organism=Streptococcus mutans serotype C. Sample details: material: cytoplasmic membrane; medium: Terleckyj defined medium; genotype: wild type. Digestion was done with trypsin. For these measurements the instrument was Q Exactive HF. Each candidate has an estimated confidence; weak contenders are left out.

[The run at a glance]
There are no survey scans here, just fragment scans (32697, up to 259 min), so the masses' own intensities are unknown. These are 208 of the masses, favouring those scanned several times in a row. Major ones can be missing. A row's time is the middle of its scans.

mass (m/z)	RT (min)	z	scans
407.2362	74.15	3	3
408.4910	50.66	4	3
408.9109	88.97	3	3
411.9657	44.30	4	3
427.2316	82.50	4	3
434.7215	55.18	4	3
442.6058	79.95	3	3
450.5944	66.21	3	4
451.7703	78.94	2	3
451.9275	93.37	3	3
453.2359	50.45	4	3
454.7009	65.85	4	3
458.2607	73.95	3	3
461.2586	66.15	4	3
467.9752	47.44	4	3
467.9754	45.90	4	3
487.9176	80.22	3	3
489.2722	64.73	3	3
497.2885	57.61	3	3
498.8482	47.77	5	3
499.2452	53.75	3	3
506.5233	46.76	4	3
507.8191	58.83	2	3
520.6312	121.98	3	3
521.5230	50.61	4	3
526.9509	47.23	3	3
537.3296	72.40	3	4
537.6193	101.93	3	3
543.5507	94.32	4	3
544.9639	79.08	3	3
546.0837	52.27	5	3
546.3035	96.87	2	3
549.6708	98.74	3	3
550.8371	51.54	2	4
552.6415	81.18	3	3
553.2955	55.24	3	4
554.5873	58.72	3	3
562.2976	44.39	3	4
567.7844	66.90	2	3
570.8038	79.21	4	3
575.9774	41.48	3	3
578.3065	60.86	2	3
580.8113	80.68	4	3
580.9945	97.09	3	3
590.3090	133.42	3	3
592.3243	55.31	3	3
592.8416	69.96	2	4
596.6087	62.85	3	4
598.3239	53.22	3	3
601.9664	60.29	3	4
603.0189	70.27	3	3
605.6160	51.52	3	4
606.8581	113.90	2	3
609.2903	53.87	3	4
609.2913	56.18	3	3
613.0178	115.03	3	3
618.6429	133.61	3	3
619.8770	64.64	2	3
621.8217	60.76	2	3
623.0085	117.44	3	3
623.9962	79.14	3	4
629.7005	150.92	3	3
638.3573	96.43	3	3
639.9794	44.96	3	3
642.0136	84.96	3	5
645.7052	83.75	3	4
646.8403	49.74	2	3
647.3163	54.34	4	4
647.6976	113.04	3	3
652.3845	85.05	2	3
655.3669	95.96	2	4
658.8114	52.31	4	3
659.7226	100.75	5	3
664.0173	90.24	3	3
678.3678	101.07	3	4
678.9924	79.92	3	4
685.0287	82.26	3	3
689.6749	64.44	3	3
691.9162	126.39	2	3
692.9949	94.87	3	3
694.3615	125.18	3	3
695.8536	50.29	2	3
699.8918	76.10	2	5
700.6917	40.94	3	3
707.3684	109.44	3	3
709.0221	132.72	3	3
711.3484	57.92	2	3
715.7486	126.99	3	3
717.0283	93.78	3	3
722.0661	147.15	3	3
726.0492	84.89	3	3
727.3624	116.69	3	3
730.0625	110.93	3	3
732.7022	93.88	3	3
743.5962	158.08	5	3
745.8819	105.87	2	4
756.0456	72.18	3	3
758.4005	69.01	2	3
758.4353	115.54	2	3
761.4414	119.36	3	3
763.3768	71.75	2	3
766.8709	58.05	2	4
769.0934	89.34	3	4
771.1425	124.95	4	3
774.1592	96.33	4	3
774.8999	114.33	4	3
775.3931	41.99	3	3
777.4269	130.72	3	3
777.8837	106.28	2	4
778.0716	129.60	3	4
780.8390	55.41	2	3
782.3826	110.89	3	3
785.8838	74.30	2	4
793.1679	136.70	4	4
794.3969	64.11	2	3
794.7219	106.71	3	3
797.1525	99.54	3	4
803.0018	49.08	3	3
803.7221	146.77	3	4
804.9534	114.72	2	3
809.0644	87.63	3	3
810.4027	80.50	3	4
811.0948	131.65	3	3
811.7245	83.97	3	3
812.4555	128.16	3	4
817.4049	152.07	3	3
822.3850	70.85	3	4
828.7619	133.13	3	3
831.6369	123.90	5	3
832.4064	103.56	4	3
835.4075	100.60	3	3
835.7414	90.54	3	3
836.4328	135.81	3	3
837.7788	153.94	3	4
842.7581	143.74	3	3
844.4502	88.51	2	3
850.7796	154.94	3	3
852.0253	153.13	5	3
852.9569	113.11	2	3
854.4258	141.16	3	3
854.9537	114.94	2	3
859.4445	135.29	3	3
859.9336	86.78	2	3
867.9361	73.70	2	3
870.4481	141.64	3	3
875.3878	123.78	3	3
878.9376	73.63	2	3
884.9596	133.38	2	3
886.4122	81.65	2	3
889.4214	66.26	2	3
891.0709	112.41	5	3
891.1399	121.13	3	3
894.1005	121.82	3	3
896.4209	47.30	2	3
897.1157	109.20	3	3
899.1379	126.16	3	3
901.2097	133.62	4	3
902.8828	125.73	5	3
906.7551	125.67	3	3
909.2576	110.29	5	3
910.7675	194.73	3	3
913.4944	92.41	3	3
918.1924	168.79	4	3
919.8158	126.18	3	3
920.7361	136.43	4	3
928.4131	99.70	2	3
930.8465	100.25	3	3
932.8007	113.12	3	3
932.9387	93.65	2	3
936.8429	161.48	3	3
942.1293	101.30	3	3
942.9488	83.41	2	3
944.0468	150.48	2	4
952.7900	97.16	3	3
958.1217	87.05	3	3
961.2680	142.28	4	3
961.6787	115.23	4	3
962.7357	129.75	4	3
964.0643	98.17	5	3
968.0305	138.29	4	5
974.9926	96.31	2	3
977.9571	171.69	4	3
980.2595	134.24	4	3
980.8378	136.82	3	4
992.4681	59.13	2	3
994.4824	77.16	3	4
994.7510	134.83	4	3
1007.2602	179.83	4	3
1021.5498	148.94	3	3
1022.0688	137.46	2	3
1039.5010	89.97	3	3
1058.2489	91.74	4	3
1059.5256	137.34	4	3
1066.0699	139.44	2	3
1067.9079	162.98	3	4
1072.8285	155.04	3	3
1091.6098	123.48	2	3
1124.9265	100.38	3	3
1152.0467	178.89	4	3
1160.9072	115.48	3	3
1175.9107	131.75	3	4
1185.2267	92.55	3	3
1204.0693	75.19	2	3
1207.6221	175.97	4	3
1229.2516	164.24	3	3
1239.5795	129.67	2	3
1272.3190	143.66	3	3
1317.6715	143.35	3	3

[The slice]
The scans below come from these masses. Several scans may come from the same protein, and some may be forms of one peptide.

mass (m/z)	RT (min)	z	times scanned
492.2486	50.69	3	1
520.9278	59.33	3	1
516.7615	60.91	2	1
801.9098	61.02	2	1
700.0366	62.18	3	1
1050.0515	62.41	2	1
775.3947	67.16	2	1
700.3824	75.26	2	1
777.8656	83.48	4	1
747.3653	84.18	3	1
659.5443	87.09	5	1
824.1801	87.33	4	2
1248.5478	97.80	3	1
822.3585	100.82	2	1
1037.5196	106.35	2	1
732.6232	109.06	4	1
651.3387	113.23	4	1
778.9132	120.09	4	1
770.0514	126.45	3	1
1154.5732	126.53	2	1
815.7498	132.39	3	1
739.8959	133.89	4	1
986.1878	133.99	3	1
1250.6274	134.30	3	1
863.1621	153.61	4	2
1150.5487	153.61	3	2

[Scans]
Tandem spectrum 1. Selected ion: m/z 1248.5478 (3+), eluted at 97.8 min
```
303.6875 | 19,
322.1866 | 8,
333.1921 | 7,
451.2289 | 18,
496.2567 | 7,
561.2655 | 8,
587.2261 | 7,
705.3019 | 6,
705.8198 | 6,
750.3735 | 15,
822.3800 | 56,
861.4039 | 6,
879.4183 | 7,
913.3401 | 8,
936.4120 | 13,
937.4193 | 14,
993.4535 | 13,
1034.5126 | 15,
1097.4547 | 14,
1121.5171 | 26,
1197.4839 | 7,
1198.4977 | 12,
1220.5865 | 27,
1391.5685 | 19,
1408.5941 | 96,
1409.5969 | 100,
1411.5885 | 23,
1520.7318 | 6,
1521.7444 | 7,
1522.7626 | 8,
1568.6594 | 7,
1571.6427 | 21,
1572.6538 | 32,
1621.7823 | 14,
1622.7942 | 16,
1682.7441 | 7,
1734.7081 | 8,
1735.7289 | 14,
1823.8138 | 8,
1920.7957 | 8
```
Interpreted peaks:
333.1921  y(2)+
496.2567  y(3)+
822.3800  y(6)+
937.4193  y(7)+
1097.4547  y(8)+
1198.4977  y(9)+
1409.5969  y(11)+
705.3019  y(11)++
1572.6538  y(12)+
1735.7289  y(13)+
1920.7957  y(15)+
322.1866  b(3)+
451.2289  b(4)+
750.3735  b(7)+
879.4183  b(8)+
993.4535  b(9)+
1121.5171  b(10)+
561.2655  b(10)++
1220.5865  b(11)+
1568.6594  b(14)+
1823.8138  b(17)+
1391.5685  y(11)-H2O+
861.4039  b(8)-H2O+
Putative IDs:
* LAHEIDAENQVGC(cam)MLAAGQYYPNTC(cam)N(deam)PNDYWK: 60%
* LAHEIDAENQVGC(cam)MLAAGQYYPN(deam)TC(cam)NPNDYWK: 20%
* LAHEIDAENQVGC(cam)MLAAGQ(deam)YYPNTC(cam)NPNDYWK: 5%
* LAHEIDAENQVGC(cam)MLAAGQYYPNTC(cam)NPNDYWK via the M+1 peak: 5%
Source protein: a variant or close relative of 6-phospho-beta-glucosidase (IGS65_002750, A0AAX1K4K0)

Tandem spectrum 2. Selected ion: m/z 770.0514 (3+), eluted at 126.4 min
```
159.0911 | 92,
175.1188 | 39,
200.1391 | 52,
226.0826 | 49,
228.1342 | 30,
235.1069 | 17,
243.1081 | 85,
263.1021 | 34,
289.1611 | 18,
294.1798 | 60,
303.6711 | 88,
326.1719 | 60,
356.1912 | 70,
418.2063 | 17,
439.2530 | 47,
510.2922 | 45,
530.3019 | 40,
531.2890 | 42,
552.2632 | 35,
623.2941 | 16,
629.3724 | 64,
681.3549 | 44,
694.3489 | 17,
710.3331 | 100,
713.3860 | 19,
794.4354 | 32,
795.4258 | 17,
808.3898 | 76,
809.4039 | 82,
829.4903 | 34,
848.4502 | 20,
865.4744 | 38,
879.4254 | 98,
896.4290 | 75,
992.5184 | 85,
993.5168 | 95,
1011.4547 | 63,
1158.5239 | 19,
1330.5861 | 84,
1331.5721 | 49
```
Interpreted peaks:
294.1798  y(2)+
552.2632  y(4)+
623.2941  y(5)+
710.3331  y(6)+
809.4039  y(7)+
896.4290  y(8)+
1011.4547  y(9)+
1158.5239  y(10)+
1330.5861  y(12)+
243.1081  b(2)+
356.1912  b(3)+
681.3549  b(6)+
794.4354  b(7)+
865.4744  b(8)+
226.0826  b(2)-NH3+
848.4502  b(8)-NH3+
235.1069  internal-DF-CO
263.1021  internal-DF
326.1719  internal-PLD
439.2530  internal-LPLD
510.2922  internal-PLDLA
Putative IDs:
* NQLPLDLAIGDFDSVSAEEFK: 99%
Source protein: Thiamine diphosphokinase (SMU_353, Q8DVV9)
Probably co-isolated: NLTTQQVEDWVIANYLENR (3+, m/z 769.38): y(1)+ 175.1188, b(2)+ 228.1342, y(2)+ 289.1611, y(4)+ 531.2890, y(5)+ 694.3489, y(6)+ 808.3898, y(7)+ 879.4254

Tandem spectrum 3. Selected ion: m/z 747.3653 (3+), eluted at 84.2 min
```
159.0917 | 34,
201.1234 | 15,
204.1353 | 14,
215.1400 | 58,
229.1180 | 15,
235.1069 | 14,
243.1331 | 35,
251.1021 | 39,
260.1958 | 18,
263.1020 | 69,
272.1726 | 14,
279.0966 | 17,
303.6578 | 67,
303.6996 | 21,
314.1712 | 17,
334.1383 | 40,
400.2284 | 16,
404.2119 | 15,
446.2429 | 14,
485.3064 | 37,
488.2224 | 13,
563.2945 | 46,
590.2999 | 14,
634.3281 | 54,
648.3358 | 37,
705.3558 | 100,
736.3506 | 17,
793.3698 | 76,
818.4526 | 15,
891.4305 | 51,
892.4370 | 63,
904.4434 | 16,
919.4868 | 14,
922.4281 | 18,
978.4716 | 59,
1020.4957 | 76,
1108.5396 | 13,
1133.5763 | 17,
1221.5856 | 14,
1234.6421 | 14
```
Interpreted peaks:
204.1353  y(2)+
404.2119  y(4)+
648.3358  y(6)+
705.3558  y(7)+
891.4305  y(8)+
978.4716  y(9)+
736.3506  b(6)+
793.3698  b(7)+
892.4370  b(8)+
1020.4957  b(9)+
1133.5763  b(10)+
215.1400  internal-LE-CO
243.1331  internal-LE
159.0917  Imm-W
Putative IDs:
* KVSEEYGVQLESWGPFAEGK: 99%
Source protein: Aldo/keto reductase (IGS65_004615, A0AAX1K4W7)

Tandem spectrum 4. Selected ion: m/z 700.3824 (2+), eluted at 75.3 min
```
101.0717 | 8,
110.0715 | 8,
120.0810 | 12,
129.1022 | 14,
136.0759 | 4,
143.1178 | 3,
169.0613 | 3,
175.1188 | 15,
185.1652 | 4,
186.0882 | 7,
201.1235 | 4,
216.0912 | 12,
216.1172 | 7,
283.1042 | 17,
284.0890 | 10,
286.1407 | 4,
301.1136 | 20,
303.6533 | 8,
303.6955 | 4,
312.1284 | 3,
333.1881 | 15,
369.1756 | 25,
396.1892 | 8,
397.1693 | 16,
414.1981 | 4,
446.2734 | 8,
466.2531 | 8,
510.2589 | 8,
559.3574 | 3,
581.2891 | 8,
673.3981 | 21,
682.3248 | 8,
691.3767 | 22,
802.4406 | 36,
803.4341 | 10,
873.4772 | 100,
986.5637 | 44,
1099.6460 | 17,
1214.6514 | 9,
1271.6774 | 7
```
Interpreted peaks:
175.1188  y(1)+
333.1881  y(3)+
446.2734  y(4)+
559.3574  y(5)+
673.3981  y(6)+
802.4406  y(7)+
873.4772  y(8)+
986.5637  y(9)+
1099.6460  y(10)+
186.0882  b(2)+
301.1136  b(3)+
414.1981  b(4)+
169.0613  b(2)-NH3+
283.1042  b(3)-H2O+
284.0890  b(3)-NH3+
396.1892  b(4)-H2O+
397.1693  b(4)-NH3+
510.2589  b(5)-NH3+
581.2891  b(6)-NH3+
101.0717  a(1)+
691.3767  prec-H2O++
286.1407  internal-GDL
Putative IDs:
* QGDLLAENLIASR: 99%
Source protein: Endonuclease MutS2 (mutS2, Q8DSD1)

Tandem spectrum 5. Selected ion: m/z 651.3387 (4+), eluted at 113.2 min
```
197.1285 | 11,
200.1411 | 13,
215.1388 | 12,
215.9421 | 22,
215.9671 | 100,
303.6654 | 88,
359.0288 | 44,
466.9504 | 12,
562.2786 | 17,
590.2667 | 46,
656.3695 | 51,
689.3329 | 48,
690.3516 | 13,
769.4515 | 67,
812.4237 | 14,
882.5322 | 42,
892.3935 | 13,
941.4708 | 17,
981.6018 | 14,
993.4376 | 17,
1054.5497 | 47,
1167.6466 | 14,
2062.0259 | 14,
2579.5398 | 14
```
Interpreted peaks:
562.2786  y(5)+
892.3935  y(8)+
993.4376  y(9)+
656.3695  b(6)+
769.4515  b(7)+
882.5322  b(8)+
981.6018  b(9)+
Putative IDs:
* RLGLSEIIVAEAENLTNTDSDVNK via the M+1 peak: 80%
* RLGLSEIIVAEAEN(deam)LTNTDSDVNK: 5%
Source protein: Endonuclease MutS2 (mutS2, Q8DSD1)

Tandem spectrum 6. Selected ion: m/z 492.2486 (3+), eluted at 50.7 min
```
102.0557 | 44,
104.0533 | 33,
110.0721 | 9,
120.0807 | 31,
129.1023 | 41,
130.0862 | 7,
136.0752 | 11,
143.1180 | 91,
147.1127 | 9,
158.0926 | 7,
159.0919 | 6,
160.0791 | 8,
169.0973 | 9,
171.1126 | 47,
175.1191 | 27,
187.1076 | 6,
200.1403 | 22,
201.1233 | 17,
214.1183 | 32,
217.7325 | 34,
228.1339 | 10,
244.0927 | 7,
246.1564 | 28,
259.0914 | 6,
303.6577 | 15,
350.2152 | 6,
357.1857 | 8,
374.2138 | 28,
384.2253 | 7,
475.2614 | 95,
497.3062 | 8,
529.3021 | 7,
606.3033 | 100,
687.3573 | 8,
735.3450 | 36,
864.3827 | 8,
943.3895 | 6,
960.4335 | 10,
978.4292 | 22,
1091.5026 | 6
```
Interpreted peaks:
175.1191  y(1)+
246.1564  y(2)+
374.2138  y(3)+
475.2614  y(4)+
606.3033  y(5)+
303.6577  y(5)++
735.3450  y(6)+
864.3827  y(7)+
978.4292  y(8)+
1091.5026  y(9)+
171.1126  b(2)+
384.2253  b(4)+
497.3062  b(5)+
158.0926  y(1)-NH3+
357.1857  y(3)-NH3+
143.1180  a(2)+
200.1403  internal-NL-CO
214.1183  internal-VN
228.1339  internal-NL
244.0927  internal-NE
259.0914  internal-EE
102.0557  Imm-E
104.0533  Imm-M
Putative IDs:
* AVVNLNEEMTQAR: 99%
Source protein: Endonuclease MutS2 (mutS2, Q8DSD1)

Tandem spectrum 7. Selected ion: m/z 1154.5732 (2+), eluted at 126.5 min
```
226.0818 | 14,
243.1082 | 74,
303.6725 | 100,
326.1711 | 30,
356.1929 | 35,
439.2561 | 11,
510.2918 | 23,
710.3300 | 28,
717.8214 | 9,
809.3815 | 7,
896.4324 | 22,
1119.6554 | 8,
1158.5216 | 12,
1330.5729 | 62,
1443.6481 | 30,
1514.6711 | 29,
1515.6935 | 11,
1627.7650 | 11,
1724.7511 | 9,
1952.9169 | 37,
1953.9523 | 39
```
The same neutral mass as scan 2, in a different charge state and at about the same time. The peaks in common include scan 2's b(2)+, b(3)+, y(6)+, y(8)+, y(10)+ and y(12)+.
Interpreted peaks:
710.3300  y(6)+
809.3815  y(7)+
896.4324  y(8)+
1158.5216  y(10)+
1330.5729  y(12)+
1443.6481  y(13)+
1514.6711  y(14)+
1627.7650  y(15)+
1952.9169  y(18)+
243.1082  b(2)+
356.1929  b(3)+
226.0818  b(2)-NH3+
326.1711  internal-PLD
510.2918  internal-PLDLA
Putative IDs:
* NQLPLDLAIGDFDSVSAEEFK: 90%
Source protein: Thiamine diphosphokinase (SMU_353, Q8DVV9)

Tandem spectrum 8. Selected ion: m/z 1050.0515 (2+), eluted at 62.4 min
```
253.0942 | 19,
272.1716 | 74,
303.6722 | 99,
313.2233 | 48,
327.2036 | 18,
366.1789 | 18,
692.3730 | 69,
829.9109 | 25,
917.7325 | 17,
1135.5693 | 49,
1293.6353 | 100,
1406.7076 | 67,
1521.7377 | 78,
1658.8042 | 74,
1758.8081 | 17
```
Interpreted peaks:
272.1716  y(2)+
1135.5693  y(10)+
1293.6353  y(12)+
1406.7076  y(13)+
1521.7377  y(14)+
1658.8042  y(15)+
829.9109  y(15)++
692.3730  b(7)+
253.0942  internal-HD
327.2036  internal-AGVV
Putative IDs:
* IAGVVHDISASGNTVYIEPR via the M+1 peak: 90%
Source protein: a variant or close relative of Endonuclease MutS2 (mutS2, Q8DSD1)

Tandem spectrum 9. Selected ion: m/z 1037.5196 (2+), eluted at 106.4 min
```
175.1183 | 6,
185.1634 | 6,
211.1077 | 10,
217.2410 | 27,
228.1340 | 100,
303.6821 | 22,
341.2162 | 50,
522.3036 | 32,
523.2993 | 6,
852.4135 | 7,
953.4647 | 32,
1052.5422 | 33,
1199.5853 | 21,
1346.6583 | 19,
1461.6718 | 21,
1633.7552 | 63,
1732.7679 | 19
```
Interpreted peaks: none
Putative IDs: unidentified

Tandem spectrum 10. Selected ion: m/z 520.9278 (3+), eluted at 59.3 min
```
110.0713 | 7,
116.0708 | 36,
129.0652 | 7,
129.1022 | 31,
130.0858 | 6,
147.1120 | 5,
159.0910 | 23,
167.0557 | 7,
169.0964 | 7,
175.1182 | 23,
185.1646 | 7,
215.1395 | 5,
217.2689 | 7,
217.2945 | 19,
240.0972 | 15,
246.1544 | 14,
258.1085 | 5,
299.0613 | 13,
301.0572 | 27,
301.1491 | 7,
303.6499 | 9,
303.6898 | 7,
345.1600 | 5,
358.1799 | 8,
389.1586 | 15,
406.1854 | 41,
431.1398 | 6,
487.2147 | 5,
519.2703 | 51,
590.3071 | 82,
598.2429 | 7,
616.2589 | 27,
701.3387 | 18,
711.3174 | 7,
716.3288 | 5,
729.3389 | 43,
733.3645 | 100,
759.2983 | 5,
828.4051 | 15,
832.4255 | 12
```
Interpreted peaks: none
Putative IDs: no reliable match

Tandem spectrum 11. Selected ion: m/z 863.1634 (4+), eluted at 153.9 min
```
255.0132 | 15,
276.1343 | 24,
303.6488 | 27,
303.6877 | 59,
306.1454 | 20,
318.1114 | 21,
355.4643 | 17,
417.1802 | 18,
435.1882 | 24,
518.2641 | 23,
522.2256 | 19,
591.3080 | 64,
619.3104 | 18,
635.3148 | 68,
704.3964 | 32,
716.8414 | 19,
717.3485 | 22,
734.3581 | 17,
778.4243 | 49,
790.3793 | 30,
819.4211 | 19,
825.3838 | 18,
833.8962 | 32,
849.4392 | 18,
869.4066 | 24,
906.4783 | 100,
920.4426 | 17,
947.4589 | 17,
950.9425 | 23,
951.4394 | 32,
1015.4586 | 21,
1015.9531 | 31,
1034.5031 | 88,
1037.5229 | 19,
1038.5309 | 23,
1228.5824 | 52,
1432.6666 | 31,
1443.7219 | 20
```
Interpreted peaks:
591.3080  y(5)+
704.3964  y(6)+
819.4211  y(7)+
1034.5031  y(9)+
1228.5824  y(11)+
1432.6666  y(13)+
716.8414  y(13)++
790.3793  y(14)++
833.8962  y(15)++
869.4066  y(16)++
950.9425  y(17)++
1015.4586  y(18)++
306.1454  b(3)+
435.1882  b(4)+
619.3104  b(6)+
825.3838  y(15)-NH3++
417.1802  b(4)-H2O+
276.1343  internal-FQ
717.3485  y(13)++ 13C
951.4394  y(17)++ 13C
1015.9531  y(18)++ 13C
Putative IDs:
* SFAEIADVAQIFQEYASFGFGHSQDISESLR: 90%
Source protein: Endonuclease MutS2 (mutS2, Q8DSD1)

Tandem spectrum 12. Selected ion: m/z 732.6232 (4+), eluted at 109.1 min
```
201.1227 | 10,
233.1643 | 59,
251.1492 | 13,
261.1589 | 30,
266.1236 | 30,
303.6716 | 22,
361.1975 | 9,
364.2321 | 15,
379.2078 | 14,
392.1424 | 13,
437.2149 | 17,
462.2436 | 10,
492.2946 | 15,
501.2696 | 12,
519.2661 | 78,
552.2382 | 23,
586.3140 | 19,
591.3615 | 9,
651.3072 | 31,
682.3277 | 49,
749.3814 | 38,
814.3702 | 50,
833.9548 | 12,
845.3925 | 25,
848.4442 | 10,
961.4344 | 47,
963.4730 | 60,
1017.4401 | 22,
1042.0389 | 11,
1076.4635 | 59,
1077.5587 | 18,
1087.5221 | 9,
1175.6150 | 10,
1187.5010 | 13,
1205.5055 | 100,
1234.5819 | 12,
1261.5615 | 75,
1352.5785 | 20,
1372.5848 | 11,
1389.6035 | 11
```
Interpreted peaks:
361.1975  y(2)+
462.2436  y(3)+
519.2661  y(4)+
682.3277  y(5)+
845.3925  y(6)+
1017.4401  y(8)+
1261.5615  y(10)+
1389.6035  y(11)+
586.3140  b(5)+
749.3814  b(6)+
848.4442  b(7)+
963.4730  b(8)+
1175.6150  b(10)+
833.9548  b(14)++
1042.0389  b(18)++
1372.5848  y(11)-NH3+
251.1492  internal-IH
266.1236  internal-HQ
364.2321  internal-LIH
379.2078  internal-IHQ
Putative IDs:
* KLQTDYVDLVLIHQPFGDYYGTWR: 99%
Source protein: Aldo/keto reductase (IGS65_004615, A0AAX1K4W7)
Probably co-isolated: LFEDFYVDFDR (2+, m/z 733.33): b(2)+ 261.1589, y(3)+ 437.2149, y(4)+ 552.2382, y(5)+ 651.3072, y(6)+ 814.3702, y(7)+ 961.4344, y(8)+ 1076.4635, y(9)+ 1205.5055, y(10)+ 1352.5785

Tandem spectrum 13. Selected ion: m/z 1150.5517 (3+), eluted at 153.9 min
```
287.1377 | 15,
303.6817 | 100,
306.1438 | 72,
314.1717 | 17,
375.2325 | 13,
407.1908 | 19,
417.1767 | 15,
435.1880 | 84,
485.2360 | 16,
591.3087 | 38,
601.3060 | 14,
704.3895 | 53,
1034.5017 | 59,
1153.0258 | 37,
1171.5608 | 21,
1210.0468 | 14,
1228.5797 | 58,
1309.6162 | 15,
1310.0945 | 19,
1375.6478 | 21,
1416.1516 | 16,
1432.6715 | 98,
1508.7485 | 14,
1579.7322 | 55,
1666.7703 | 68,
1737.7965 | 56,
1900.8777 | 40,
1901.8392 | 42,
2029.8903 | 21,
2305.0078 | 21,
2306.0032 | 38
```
The same neutral mass as scan 11, at another charge and at about the same time. Shared peaks include scan 11's b(3)+, b(4)+, y(5)+, y(6)+, y(9)+, y(11)+ and y(13)+.
Interpreted peaks:
375.2325  y(3)+
591.3087  y(5)+
704.3895  y(6)+
1034.5017  y(9)+
1171.5608  y(10)+
1228.5797  y(11)+
1375.6478  y(12)+
1432.6715  y(13)+
1579.7322  y(14)+
1666.7703  y(15)+
1737.7965  y(16)+
1900.8777  y(17)+
2029.8903  y(18)+
2305.0078  y(20)+
1153.0258  y(20)++
1416.1516  y(25)++
306.1438  b(3)+
435.1880  b(4)+
417.1767  b(4)-H2O+
601.3060  b(6)-H2O+
407.1908  a(4)+
2306.0032  y(20)+ 13C
Putative IDs:
* SFAEIADVAQIFQEYASFGFGHSQDISESLR: 99%
Source protein: Endonuclease MutS2 (mutS2, Q8DSD1)

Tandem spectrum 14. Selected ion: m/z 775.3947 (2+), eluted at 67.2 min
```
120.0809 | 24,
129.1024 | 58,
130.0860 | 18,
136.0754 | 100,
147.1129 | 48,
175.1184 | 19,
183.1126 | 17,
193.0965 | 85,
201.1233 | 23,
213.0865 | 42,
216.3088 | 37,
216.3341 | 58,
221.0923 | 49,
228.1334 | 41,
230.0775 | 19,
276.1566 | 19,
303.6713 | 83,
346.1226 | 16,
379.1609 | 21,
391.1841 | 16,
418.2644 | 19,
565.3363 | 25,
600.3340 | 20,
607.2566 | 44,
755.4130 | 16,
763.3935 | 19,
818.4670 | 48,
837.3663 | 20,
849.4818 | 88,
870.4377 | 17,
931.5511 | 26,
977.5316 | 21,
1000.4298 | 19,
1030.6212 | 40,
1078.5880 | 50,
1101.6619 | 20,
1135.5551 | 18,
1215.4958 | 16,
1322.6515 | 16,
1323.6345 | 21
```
Interpreted peaks:
147.1129  y(1)+
418.2644  y(4)+
565.3363  y(5)+
849.4818  y(8)+
977.5316  y(9)+
1078.5880  y(10)+
1322.6515  y(12)+
228.1334  b(2)+
129.1024  y(1)-H2O+
130.0860  y(1)-NH3+
346.1226  internal-DET
120.0809  Imm-F
Putative IDs:
* INDETQGNIFASIK: 99%
Source protein: 6-phospho-beta-glucosidase (IGS65_002750, A0AAX1K4K0)

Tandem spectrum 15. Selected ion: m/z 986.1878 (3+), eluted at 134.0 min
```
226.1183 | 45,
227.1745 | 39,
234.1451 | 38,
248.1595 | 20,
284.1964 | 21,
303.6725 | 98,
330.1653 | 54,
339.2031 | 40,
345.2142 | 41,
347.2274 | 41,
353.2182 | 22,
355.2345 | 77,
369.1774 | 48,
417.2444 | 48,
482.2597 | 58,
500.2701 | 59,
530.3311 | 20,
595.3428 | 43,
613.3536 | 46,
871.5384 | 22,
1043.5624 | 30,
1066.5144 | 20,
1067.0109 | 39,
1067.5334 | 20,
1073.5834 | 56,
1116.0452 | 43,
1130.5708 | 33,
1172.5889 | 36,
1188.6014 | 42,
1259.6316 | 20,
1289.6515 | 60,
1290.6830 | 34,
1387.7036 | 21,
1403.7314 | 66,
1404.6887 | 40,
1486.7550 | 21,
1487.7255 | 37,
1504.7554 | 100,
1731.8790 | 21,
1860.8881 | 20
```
Interpreted peaks:
417.2444  y(3)+
530.3311  y(4)+
871.5384  y(7)+
1073.5834  y(9)+
1188.6014  y(10)+
1289.6515  y(11)+
1403.7314  y(12)+
1504.7554  y(13)+
1731.8790  y(15)+
1066.5144  y(19)++
1116.0452  y(20)++
1172.5889  y(21)++
284.1964  b(3)+
500.2701  b(5)+
613.3536  b(6)+
1486.7550  y(13)-H2O+
1487.7255  y(13)-NH3+
353.2182  b(4)-H2O+
482.2597  b(5)-H2O+
595.3428  b(6)-H2O+
227.1745  internal-II
330.1653  internal-LSE
1067.0109  y(19)++ 13C
Putative IDs:
* LGLSEIIVAEAENLTNTDSDVNKIIER: 99%
Source protein: Endonuclease MutS2 (mutS2, Q8DSD1)

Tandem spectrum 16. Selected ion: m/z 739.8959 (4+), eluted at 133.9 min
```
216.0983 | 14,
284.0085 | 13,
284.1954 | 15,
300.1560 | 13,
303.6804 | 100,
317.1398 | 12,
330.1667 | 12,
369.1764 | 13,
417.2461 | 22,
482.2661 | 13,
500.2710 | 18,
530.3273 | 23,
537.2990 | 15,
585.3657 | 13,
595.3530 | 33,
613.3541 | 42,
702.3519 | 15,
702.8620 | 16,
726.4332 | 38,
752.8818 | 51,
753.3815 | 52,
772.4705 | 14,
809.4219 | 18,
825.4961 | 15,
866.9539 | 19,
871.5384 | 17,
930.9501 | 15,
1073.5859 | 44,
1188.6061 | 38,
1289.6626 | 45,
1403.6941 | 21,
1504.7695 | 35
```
The same neutral mass as scan 15, at another charge and at about the same time. Shared peaks include that scan's b(6)+, y(3)+, y(4)+, y(7)+, y(9)+, y(10)+, y(11)+ and y(13)+.
Interpreted peaks:
417.2461  y(3)+
530.3273  y(4)+
772.4705  y(6)+
871.5384  y(7)+
1073.5859  y(9)+
537.2990  y(9)++
1188.6061  y(10)+
1289.6626  y(11)+
1403.6941  y(12)+
702.3519  y(12)++
1504.7695  y(13)+
752.8818  y(13)++
809.4219  y(14)++
930.9501  y(16)++
284.1954  b(3)+
500.2710  b(5)+
613.3541  b(6)+
726.4332  b(7)+
825.4961  b(8)+
482.2661  b(5)-H2O+
595.3530  b(6)-H2O+
216.0983  internal-TN
300.1560  internal-VAE
330.1667  internal-LSE
753.3815  y(13)++ 13C
Putative IDs:
* LGLSEIIVAEAENLTNTDSDVNKIIER: 99%
Source protein: Endonuclease MutS2 (mutS2, Q8DSD1)

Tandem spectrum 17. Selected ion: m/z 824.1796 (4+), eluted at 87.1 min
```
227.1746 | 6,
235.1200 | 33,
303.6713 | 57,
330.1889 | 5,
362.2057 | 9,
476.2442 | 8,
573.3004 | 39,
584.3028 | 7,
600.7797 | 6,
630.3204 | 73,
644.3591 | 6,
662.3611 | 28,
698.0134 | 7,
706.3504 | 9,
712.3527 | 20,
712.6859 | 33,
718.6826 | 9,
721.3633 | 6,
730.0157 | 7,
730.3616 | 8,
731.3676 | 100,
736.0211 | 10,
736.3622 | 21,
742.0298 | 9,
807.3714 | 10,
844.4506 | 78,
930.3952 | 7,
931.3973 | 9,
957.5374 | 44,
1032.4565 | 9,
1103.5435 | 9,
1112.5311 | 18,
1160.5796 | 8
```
Interpreted peaks:
362.2057  y(4)+
476.2442  y(5)+
573.3004  y(6)+
630.3204  y(7)+
731.3676  y(8)+
844.4506  y(9)+
957.5374  y(10)+
235.1200  b(2)+
662.3611  b(6)+
1112.5311  b(20)++
742.0298  b(20)+++
330.1889  b(3)-H2O+
644.3591  b(6)-H2O+
1103.5435  b(20)-H2O++
1160.5796  b(21)-NH3++
227.1746  internal-LL
Putative IDs:
* HPLLSNPIANDLHFEHDTTAILITGPNTGGK: 90%
Source protein: Endonuclease MutS2 (mutS2, Q8DSD1)

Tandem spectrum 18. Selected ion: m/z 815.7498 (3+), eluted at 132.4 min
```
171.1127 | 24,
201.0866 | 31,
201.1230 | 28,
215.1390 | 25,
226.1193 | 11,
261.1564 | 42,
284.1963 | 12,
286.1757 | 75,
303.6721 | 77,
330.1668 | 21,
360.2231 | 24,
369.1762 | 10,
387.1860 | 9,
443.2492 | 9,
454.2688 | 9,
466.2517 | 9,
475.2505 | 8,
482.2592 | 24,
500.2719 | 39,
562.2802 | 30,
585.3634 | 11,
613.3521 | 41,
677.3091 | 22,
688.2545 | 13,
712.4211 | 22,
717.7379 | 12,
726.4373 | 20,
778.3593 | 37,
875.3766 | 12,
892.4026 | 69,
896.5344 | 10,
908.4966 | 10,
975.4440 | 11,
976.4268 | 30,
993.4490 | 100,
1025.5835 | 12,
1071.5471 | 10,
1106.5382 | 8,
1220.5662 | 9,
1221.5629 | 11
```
Relative to scan 15, this peptide measures about 511.31 Da lighter. The peaks in common include scan 15's b(3)+, b(5)+ and b(6)+. Moved by the same mass: that scan's y(7)+ to 360.2231 (y(3)+ here), y(9)+ to 562.2802 (y(5)+ here), y(12)+ to 892.4026 (y(8)+ here), y(13)+ to 993.4490 (y(9)+ here), y(15)+ to 1220.5662 (y(11)+ here).
Interpreted peaks:
261.1564  y(2)+
360.2231  y(3)+
475.2505  y(4)+
562.2802  y(5)+
677.3091  y(6)+
778.3593  y(7)+
892.4026  y(8)+
993.4490  y(9)+
1106.5382  y(10)+
1220.5662  y(11)+
171.1127  b(2)+
284.1963  b(3)+
500.2719  b(5)+
613.3521  b(6)+
726.4373  b(7)+
896.5344  b(9)+
1025.5835  b(10)+
875.3766  y(8)-NH3+
975.4440  y(9)-H2O+
976.4268  y(9)-NH3+
482.2592  b(5)-H2O+
585.3634  a(6)+
201.0866  internal-AE
201.1230  internal-LS
215.1390  internal-LT
330.1668  internal-LSE
387.1860  internal-GLSE
443.2492  internal-LSEI
1221.5629  y(11)+ 13C
Putative IDs:
* LGLSEIIVAEAENLTNTDSDVNK: 99%
Source protein: Endonuclease MutS2 (mutS2, Q8DSD1)

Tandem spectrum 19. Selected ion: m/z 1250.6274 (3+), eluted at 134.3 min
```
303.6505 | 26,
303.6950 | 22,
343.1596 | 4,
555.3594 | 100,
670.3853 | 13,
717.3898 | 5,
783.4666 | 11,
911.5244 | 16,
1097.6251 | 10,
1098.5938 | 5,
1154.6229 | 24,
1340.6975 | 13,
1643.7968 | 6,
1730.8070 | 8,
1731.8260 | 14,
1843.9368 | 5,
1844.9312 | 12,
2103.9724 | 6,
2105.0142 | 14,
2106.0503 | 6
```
Interpreted peaks:
555.3594  y(5)+
670.3853  y(6)+
783.4666  y(7)+
911.5244  y(8)+
1154.6229  y(10)+
1340.6975  y(11)+
1643.7968  y(14)+
1843.9368  y(16)+
343.1596  b(3)+
2106.0503  b(19)+
1844.9312  y(16)+ 13C
Putative IDs:
* INDETQGNIFASIKNPYLSSSEWGWQIDPLGLR via the M+1 peak: 80%
Source protein: 6-phospho-beta-glucosidase (IGS65_002750, A0AAX1K4K0), if the peptide is right

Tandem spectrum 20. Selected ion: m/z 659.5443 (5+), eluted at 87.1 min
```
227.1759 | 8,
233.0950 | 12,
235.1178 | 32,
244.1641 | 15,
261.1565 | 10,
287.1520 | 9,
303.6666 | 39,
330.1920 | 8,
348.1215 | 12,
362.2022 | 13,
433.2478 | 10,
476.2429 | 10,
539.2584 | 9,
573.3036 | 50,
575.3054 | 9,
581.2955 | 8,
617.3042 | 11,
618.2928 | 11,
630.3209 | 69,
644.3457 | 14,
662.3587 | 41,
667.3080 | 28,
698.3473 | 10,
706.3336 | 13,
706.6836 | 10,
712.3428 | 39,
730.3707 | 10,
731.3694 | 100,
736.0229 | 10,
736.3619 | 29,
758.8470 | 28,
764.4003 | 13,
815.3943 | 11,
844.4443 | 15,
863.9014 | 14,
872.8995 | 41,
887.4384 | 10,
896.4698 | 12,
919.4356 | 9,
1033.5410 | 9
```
The same neutral mass as scan 17, at another charge and at about the same time. The peaks in common include scan 17's b(2)+, b(6)+, y(4)+, y(5)+, y(6)+, y(7)+, y(8)+ and y(9)+.
Interpreted peaks:
261.1565  y(3)+
362.2022  y(4)+
476.2429  y(5)+
573.3036  y(6)+
287.1520  y(6)++
630.3209  y(7)+
731.3694  y(8)+
844.4443  y(9)+
235.1178  b(2)+
662.3587  b(6)+
330.1920  b(3)-H2O+
644.3457  b(6)-H2O+
227.1759  internal-LL
Putative IDs:
* HPLLSNPIANDLHFEHDTTAILITGPNTGGK: 90%
Source protein: Endonuclease MutS2 (mutS2, Q8DSD1)

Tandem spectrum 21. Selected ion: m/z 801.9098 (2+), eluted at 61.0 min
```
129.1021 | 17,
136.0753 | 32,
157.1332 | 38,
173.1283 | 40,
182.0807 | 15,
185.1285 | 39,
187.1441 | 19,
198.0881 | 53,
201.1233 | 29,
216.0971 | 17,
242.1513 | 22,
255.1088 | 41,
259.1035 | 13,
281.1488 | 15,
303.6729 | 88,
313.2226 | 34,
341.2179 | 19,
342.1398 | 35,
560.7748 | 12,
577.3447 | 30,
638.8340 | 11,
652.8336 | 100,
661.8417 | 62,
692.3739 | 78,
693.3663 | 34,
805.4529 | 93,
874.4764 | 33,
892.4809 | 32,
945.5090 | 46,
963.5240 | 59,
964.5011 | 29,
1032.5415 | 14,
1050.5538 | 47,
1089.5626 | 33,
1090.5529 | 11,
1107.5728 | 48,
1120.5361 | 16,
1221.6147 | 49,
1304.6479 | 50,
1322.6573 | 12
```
Interpreted peaks:
182.0807  y(1)+
281.1488  y(2)+
185.1285  b(2)+
242.1513  b(3)+
341.2179  b(4)+
577.3447  b(6)+
692.3739  b(7)+
805.4529  b(8)+
892.4809  b(9)+
963.5240  b(10)+
1050.5538  b(11)+
1107.5728  b(12)+
1221.6147  b(13)+
1322.6573  b(14)+
661.8417  b(14)++
874.4764  b(9)-H2O+
945.5090  b(10)-H2O+
1032.5415  b(11)-H2O+
1089.5626  b(12)-H2O+
1304.6479  b(14)-H2O+
652.8336  b(14)-H2O++
157.1332  a(2)+
313.2226  a(4)+
173.1283  internal-IS-CO
198.0881  internal-NT-H2O
201.1233  internal-IS
216.0971  internal-NT
259.1035  internal-SGN
136.0753  Imm-Y
Putative IDs:
* IAGVVHDISASGNTVY: 99%
Source protein: a variant or close relative of Endonuclease MutS2 (mutS2, Q8DSD1)

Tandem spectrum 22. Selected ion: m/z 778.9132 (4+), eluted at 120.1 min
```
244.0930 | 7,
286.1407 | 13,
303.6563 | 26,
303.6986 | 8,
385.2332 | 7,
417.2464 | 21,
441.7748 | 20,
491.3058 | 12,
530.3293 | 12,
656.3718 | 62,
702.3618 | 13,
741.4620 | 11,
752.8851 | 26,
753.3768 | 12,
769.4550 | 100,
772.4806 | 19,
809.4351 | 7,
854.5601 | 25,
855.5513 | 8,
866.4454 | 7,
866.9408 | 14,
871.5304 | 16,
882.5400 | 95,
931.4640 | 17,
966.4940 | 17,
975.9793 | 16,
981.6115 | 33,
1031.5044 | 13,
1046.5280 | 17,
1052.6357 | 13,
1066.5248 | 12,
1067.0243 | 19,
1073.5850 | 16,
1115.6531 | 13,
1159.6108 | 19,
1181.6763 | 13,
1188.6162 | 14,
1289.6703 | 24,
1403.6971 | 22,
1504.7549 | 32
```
Against scan 16, this peptide measures about 156.07 Da heavier. The peaks in common include scan 16's y(9)+, y(10)+, y(11)+, y(12)+, y(12)++, y(13)+, y(13)++ and y(14)++.
Interpreted peaks:
417.2464  y(3)+
530.3293  y(4)+
772.4806  y(6)+
871.5304  y(7)+
1073.5850  y(9)+
1188.6162  y(10)+
1289.6703  y(11)+
1403.6971  y(12)+
702.3618  y(12)++
1504.7549  y(13)+
752.8851  y(13)++
809.4351  y(14)++
866.4454  y(15)++
966.4940  y(17)++
1066.5248  y(19)++
656.3718  b(6)+
769.4550  b(7)+
385.2332  b(7)++
882.5400  b(8)+
441.7748  b(8)++
981.6115  b(9)+
491.3058  b(9)++
1052.6357  b(10)+
1181.6763  b(11)+
741.4620  a(7)+
244.0930  internal-EN
866.9408  y(15)++ 13C
1067.0243  y(19)++ 13C
Putative IDs:
* RLGLSEIIVAEAENLTNTDSDVNKIIER: 90%
Source protein: Endonuclease MutS2 (mutS2, Q8DSD1)

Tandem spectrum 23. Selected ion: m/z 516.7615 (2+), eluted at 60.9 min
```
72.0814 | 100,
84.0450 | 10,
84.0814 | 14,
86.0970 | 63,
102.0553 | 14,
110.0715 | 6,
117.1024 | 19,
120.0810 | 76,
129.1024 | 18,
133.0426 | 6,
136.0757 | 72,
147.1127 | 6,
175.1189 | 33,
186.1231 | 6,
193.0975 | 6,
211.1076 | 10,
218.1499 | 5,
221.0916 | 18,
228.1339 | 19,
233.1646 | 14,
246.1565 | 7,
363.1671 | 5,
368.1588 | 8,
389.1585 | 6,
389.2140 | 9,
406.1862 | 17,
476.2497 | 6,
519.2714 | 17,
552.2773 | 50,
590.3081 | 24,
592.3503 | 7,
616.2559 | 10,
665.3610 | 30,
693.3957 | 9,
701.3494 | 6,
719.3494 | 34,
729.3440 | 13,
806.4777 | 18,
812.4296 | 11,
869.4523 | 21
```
Interpreted peaks:
175.1189  y(1)+
389.2140  y(3)+
552.2773  y(4)+
665.3610  y(5)+
812.4296  y(6)+
869.4523  y(7)+
221.0916  b(2)+
368.1588  b(3)+
193.0975  a(2)+
72.0814  Imm-V
86.0970  Imm-L/I
120.0810  Imm-F
136.0757  Imm-Y
Putative IDs:
* YGFIYVDR: 99%
Source protein: 6-phospho-beta-glucosidase (IGS65_002750, A0AAX1K4K0)

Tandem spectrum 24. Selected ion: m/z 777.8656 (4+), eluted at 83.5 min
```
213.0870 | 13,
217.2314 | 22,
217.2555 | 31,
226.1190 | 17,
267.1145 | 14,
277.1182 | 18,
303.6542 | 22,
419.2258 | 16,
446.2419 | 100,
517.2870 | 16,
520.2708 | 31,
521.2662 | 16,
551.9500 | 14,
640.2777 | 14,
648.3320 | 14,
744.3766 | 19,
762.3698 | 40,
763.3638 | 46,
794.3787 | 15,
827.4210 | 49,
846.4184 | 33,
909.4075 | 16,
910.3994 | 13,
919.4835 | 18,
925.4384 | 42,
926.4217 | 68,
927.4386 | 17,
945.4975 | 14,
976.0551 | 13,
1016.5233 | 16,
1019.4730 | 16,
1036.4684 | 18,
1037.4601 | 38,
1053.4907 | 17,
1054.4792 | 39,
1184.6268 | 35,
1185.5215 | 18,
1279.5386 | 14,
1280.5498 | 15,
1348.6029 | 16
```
Interpreted peaks:
744.3766  b(6)+
909.4075  y(15)-H2O++
Putative IDs:
* QFAHFLQSEQGQM(ox)ELNDLLPM(ox)TNQEK: 60%
Source protein: a variant or close relative of Endonuclease MutS2 (mutS2, Q8DSD1), if the peptide is right

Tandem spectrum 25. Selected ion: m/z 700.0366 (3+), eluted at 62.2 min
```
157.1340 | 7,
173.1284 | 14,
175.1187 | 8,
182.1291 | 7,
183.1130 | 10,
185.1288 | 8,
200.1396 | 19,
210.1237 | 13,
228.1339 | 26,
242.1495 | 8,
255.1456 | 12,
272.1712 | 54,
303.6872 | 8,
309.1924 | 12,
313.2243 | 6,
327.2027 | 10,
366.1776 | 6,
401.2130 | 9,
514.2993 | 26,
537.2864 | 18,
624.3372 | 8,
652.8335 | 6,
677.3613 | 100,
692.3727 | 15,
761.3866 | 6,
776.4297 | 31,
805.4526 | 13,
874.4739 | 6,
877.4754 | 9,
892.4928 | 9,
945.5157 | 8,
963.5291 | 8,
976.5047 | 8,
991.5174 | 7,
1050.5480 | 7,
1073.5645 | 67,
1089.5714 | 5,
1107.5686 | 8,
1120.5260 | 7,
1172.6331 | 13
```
Compared with scan 21, the neutral mass is about 495.28 Da heavier. Recurring here: scan 21's b(2)+, b(3)+, b(7)+, b(8)+, b(9)+, b(10)+, b(11)+ and b(12)+. Moved by the same mass: scan 21's y(1)+ to 677.3613 (y(5)+ here), y(2)+ to 776.4297 (y(6)+ here).
Interpreted peaks:
175.1187  y(1)+
272.1712  y(2)+
401.2130  y(3)+
514.2993  y(4)+
677.3613  y(5)+
776.4297  y(6)+
877.4754  y(7)+
991.5174  y(8)+
761.3866  y(14)++
185.1288  b(2)+
242.1495  b(3)+
692.3727  b(7)+
805.4526  b(8)+
892.4928  b(9)+
963.5291  b(10)+
1050.5480  b(11)+
1107.5686  b(12)+
255.1456  y(2)-NH3+
874.4739  b(9)-H2O+
945.5157  b(10)-H2O+
1089.5714  b(12)-H2O+
652.8335  b(14)-H2O++
157.1340  a(2)+
228.1339  internal-AGV
327.2027  internal-AGVV
366.1776  internal-HDI
Putative IDs:
* IAGVVHDISASGNTVYIEPR: 99%
Source protein: a variant or close relative of Endonuclease MutS2 (mutS2, Q8DSD1)

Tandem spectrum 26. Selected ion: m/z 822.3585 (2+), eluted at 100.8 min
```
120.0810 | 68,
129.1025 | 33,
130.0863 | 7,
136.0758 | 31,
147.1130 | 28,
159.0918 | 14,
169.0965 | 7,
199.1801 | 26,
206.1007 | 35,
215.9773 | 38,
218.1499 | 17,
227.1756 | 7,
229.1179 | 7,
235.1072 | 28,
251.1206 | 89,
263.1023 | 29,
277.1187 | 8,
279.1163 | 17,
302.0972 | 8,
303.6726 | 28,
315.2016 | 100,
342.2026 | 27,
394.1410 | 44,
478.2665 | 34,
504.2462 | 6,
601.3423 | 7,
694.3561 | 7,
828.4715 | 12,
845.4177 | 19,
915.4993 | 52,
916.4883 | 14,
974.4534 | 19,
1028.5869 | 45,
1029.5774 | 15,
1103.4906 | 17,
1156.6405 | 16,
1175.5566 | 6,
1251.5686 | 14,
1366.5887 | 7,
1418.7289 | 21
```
Interpreted peaks:
147.1130  y(1)+
218.1499  y(2)+
315.2016  y(3)+
478.2665  y(4)+
845.4177  y(7)+
974.4534  y(8)+
1103.4906  y(9)+
279.1163  b(2)+
394.1410  b(3)+
129.1025  y(1)-H2O+
130.0863  y(1)-NH3+
251.1206  a(2)+
169.0965  internal-PA
235.1072  internal-FD-CO
263.1023  internal-FD
277.1187  internal-FE
120.0810  Imm-F
136.0758  Imm-Y
Putative IDs:
* MFDFEEGYFYPAK: 99%
Source protein: 6-phospho-beta-glucosidase (IGS65_002750, A0AAX1K4K0)

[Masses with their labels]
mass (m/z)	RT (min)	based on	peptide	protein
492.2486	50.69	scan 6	AVVNLNEEMTQAR	mutS2
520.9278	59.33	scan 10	unknown	-
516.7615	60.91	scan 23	YGFIYVDR	6-phospho-beta-glucosidase (A0AAX1K4K0)
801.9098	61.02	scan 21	IAGVVHDISASGNTVY	a variant or close relative of mutS2
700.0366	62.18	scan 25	IAGVVHDISASGNTVYIEPR	a variant or close relative of mutS2
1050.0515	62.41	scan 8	IAGVVHDISASGNTVYIEPR via the M+1 peak	a variant or close relative of mutS2
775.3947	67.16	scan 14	INDETQGNIFASIK	6-phospho-beta-glucosidase (A0AAX1K4K0)
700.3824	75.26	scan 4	QGDLLAENLIASR	mutS2
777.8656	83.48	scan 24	QFAHFLQSEQGQM(ox)ELNDLLPM(ox)TNQEK (uncertain)	a variant or close relative of mutS2, if the peptide is right
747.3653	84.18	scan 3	KVSEEYGVQLESWGPFAEGK	Aldo/keto reductase (A0AAX1K4W7)
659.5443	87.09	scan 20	HPLLSNPIANDLHFEHDTTAILITGPNTGGK	mutS2
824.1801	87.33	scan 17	HPLLSNPIANDLHFEHDTTAILITGPNTGGK	mutS2
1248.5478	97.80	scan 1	LAHEIDAENQVGC(cam)MLAAGQYYPNTC(cam)N(deam)PNDYWK (modification uncertain)	a variant or close relative of 6-phospho-beta-glucosidase (A0AAX1K4K0)
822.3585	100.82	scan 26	MFDFEEGYFYPAK	6-phospho-beta-glucosidase (A0AAX1K4K0)
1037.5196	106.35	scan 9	unknown	-
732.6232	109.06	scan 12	KLQTDYVDLVLIHQPFGDYYGTWR	Aldo/keto reductase (A0AAX1K4W7)
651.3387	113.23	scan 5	RLGLSEIIVAEAENLTNTDSDVNK via the M+1 peak (uncertain)	mutS2
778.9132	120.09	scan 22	RLGLSEIIVAEAENLTNTDSDVNKIIER	mutS2
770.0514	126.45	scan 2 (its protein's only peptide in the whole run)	NQLPLDLAIGDFDSVSAEEFK	Thiamine diphosphokinase (Q8DVV9) (rests on one peptide)
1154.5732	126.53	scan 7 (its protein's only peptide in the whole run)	NQLPLDLAIGDFDSVSAEEFK	Thiamine diphosphokinase (Q8DVV9) (rests on one peptide)
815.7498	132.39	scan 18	LGLSEIIVAEAENLTNTDSDVNK	mutS2
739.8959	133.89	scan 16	LGLSEIIVAEAENLTNTDSDVNKIIER	mutS2
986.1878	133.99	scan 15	LGLSEIIVAEAENLTNTDSDVNKIIER	mutS2
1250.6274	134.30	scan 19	INDETQGNIFASIKNPYLSSSEWGWQIDPLGLR via the M+1 peak (uncertain)	6-phospho-beta-glucosidase (A0AAX1K4K0), if the peptide is right
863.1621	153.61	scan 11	SFAEIADVAQIFQEYASFGFGHSQDISESLR	mutS2
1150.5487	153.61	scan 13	SFAEIADVAQIFQEYASFGFGHSQDISESLR	mutS2

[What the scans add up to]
- Scans 1, 14, 23 and 26: 4 peptides of 6-phospho-beta-glucosidase (IGS65_002750, A0AAX1K4K0) or of its close relatives. Scan 19 may belong here too.
- Scans 3 and 12: 2 peptides of Aldo/keto reductase (IGS65_004615, A0AAX1K4W7). These scans cover residues 84-107 and 160-179 of its 269 residues.
- Scans 4, 5, 6, 8, 11, 13, 15, 16, 17, 18, 20, 21, 22 and 25: 10 peptides of Endonuclease MutS2 (mutS2, Q8DSD1) or of its close relatives. Scan 24 may belong here too.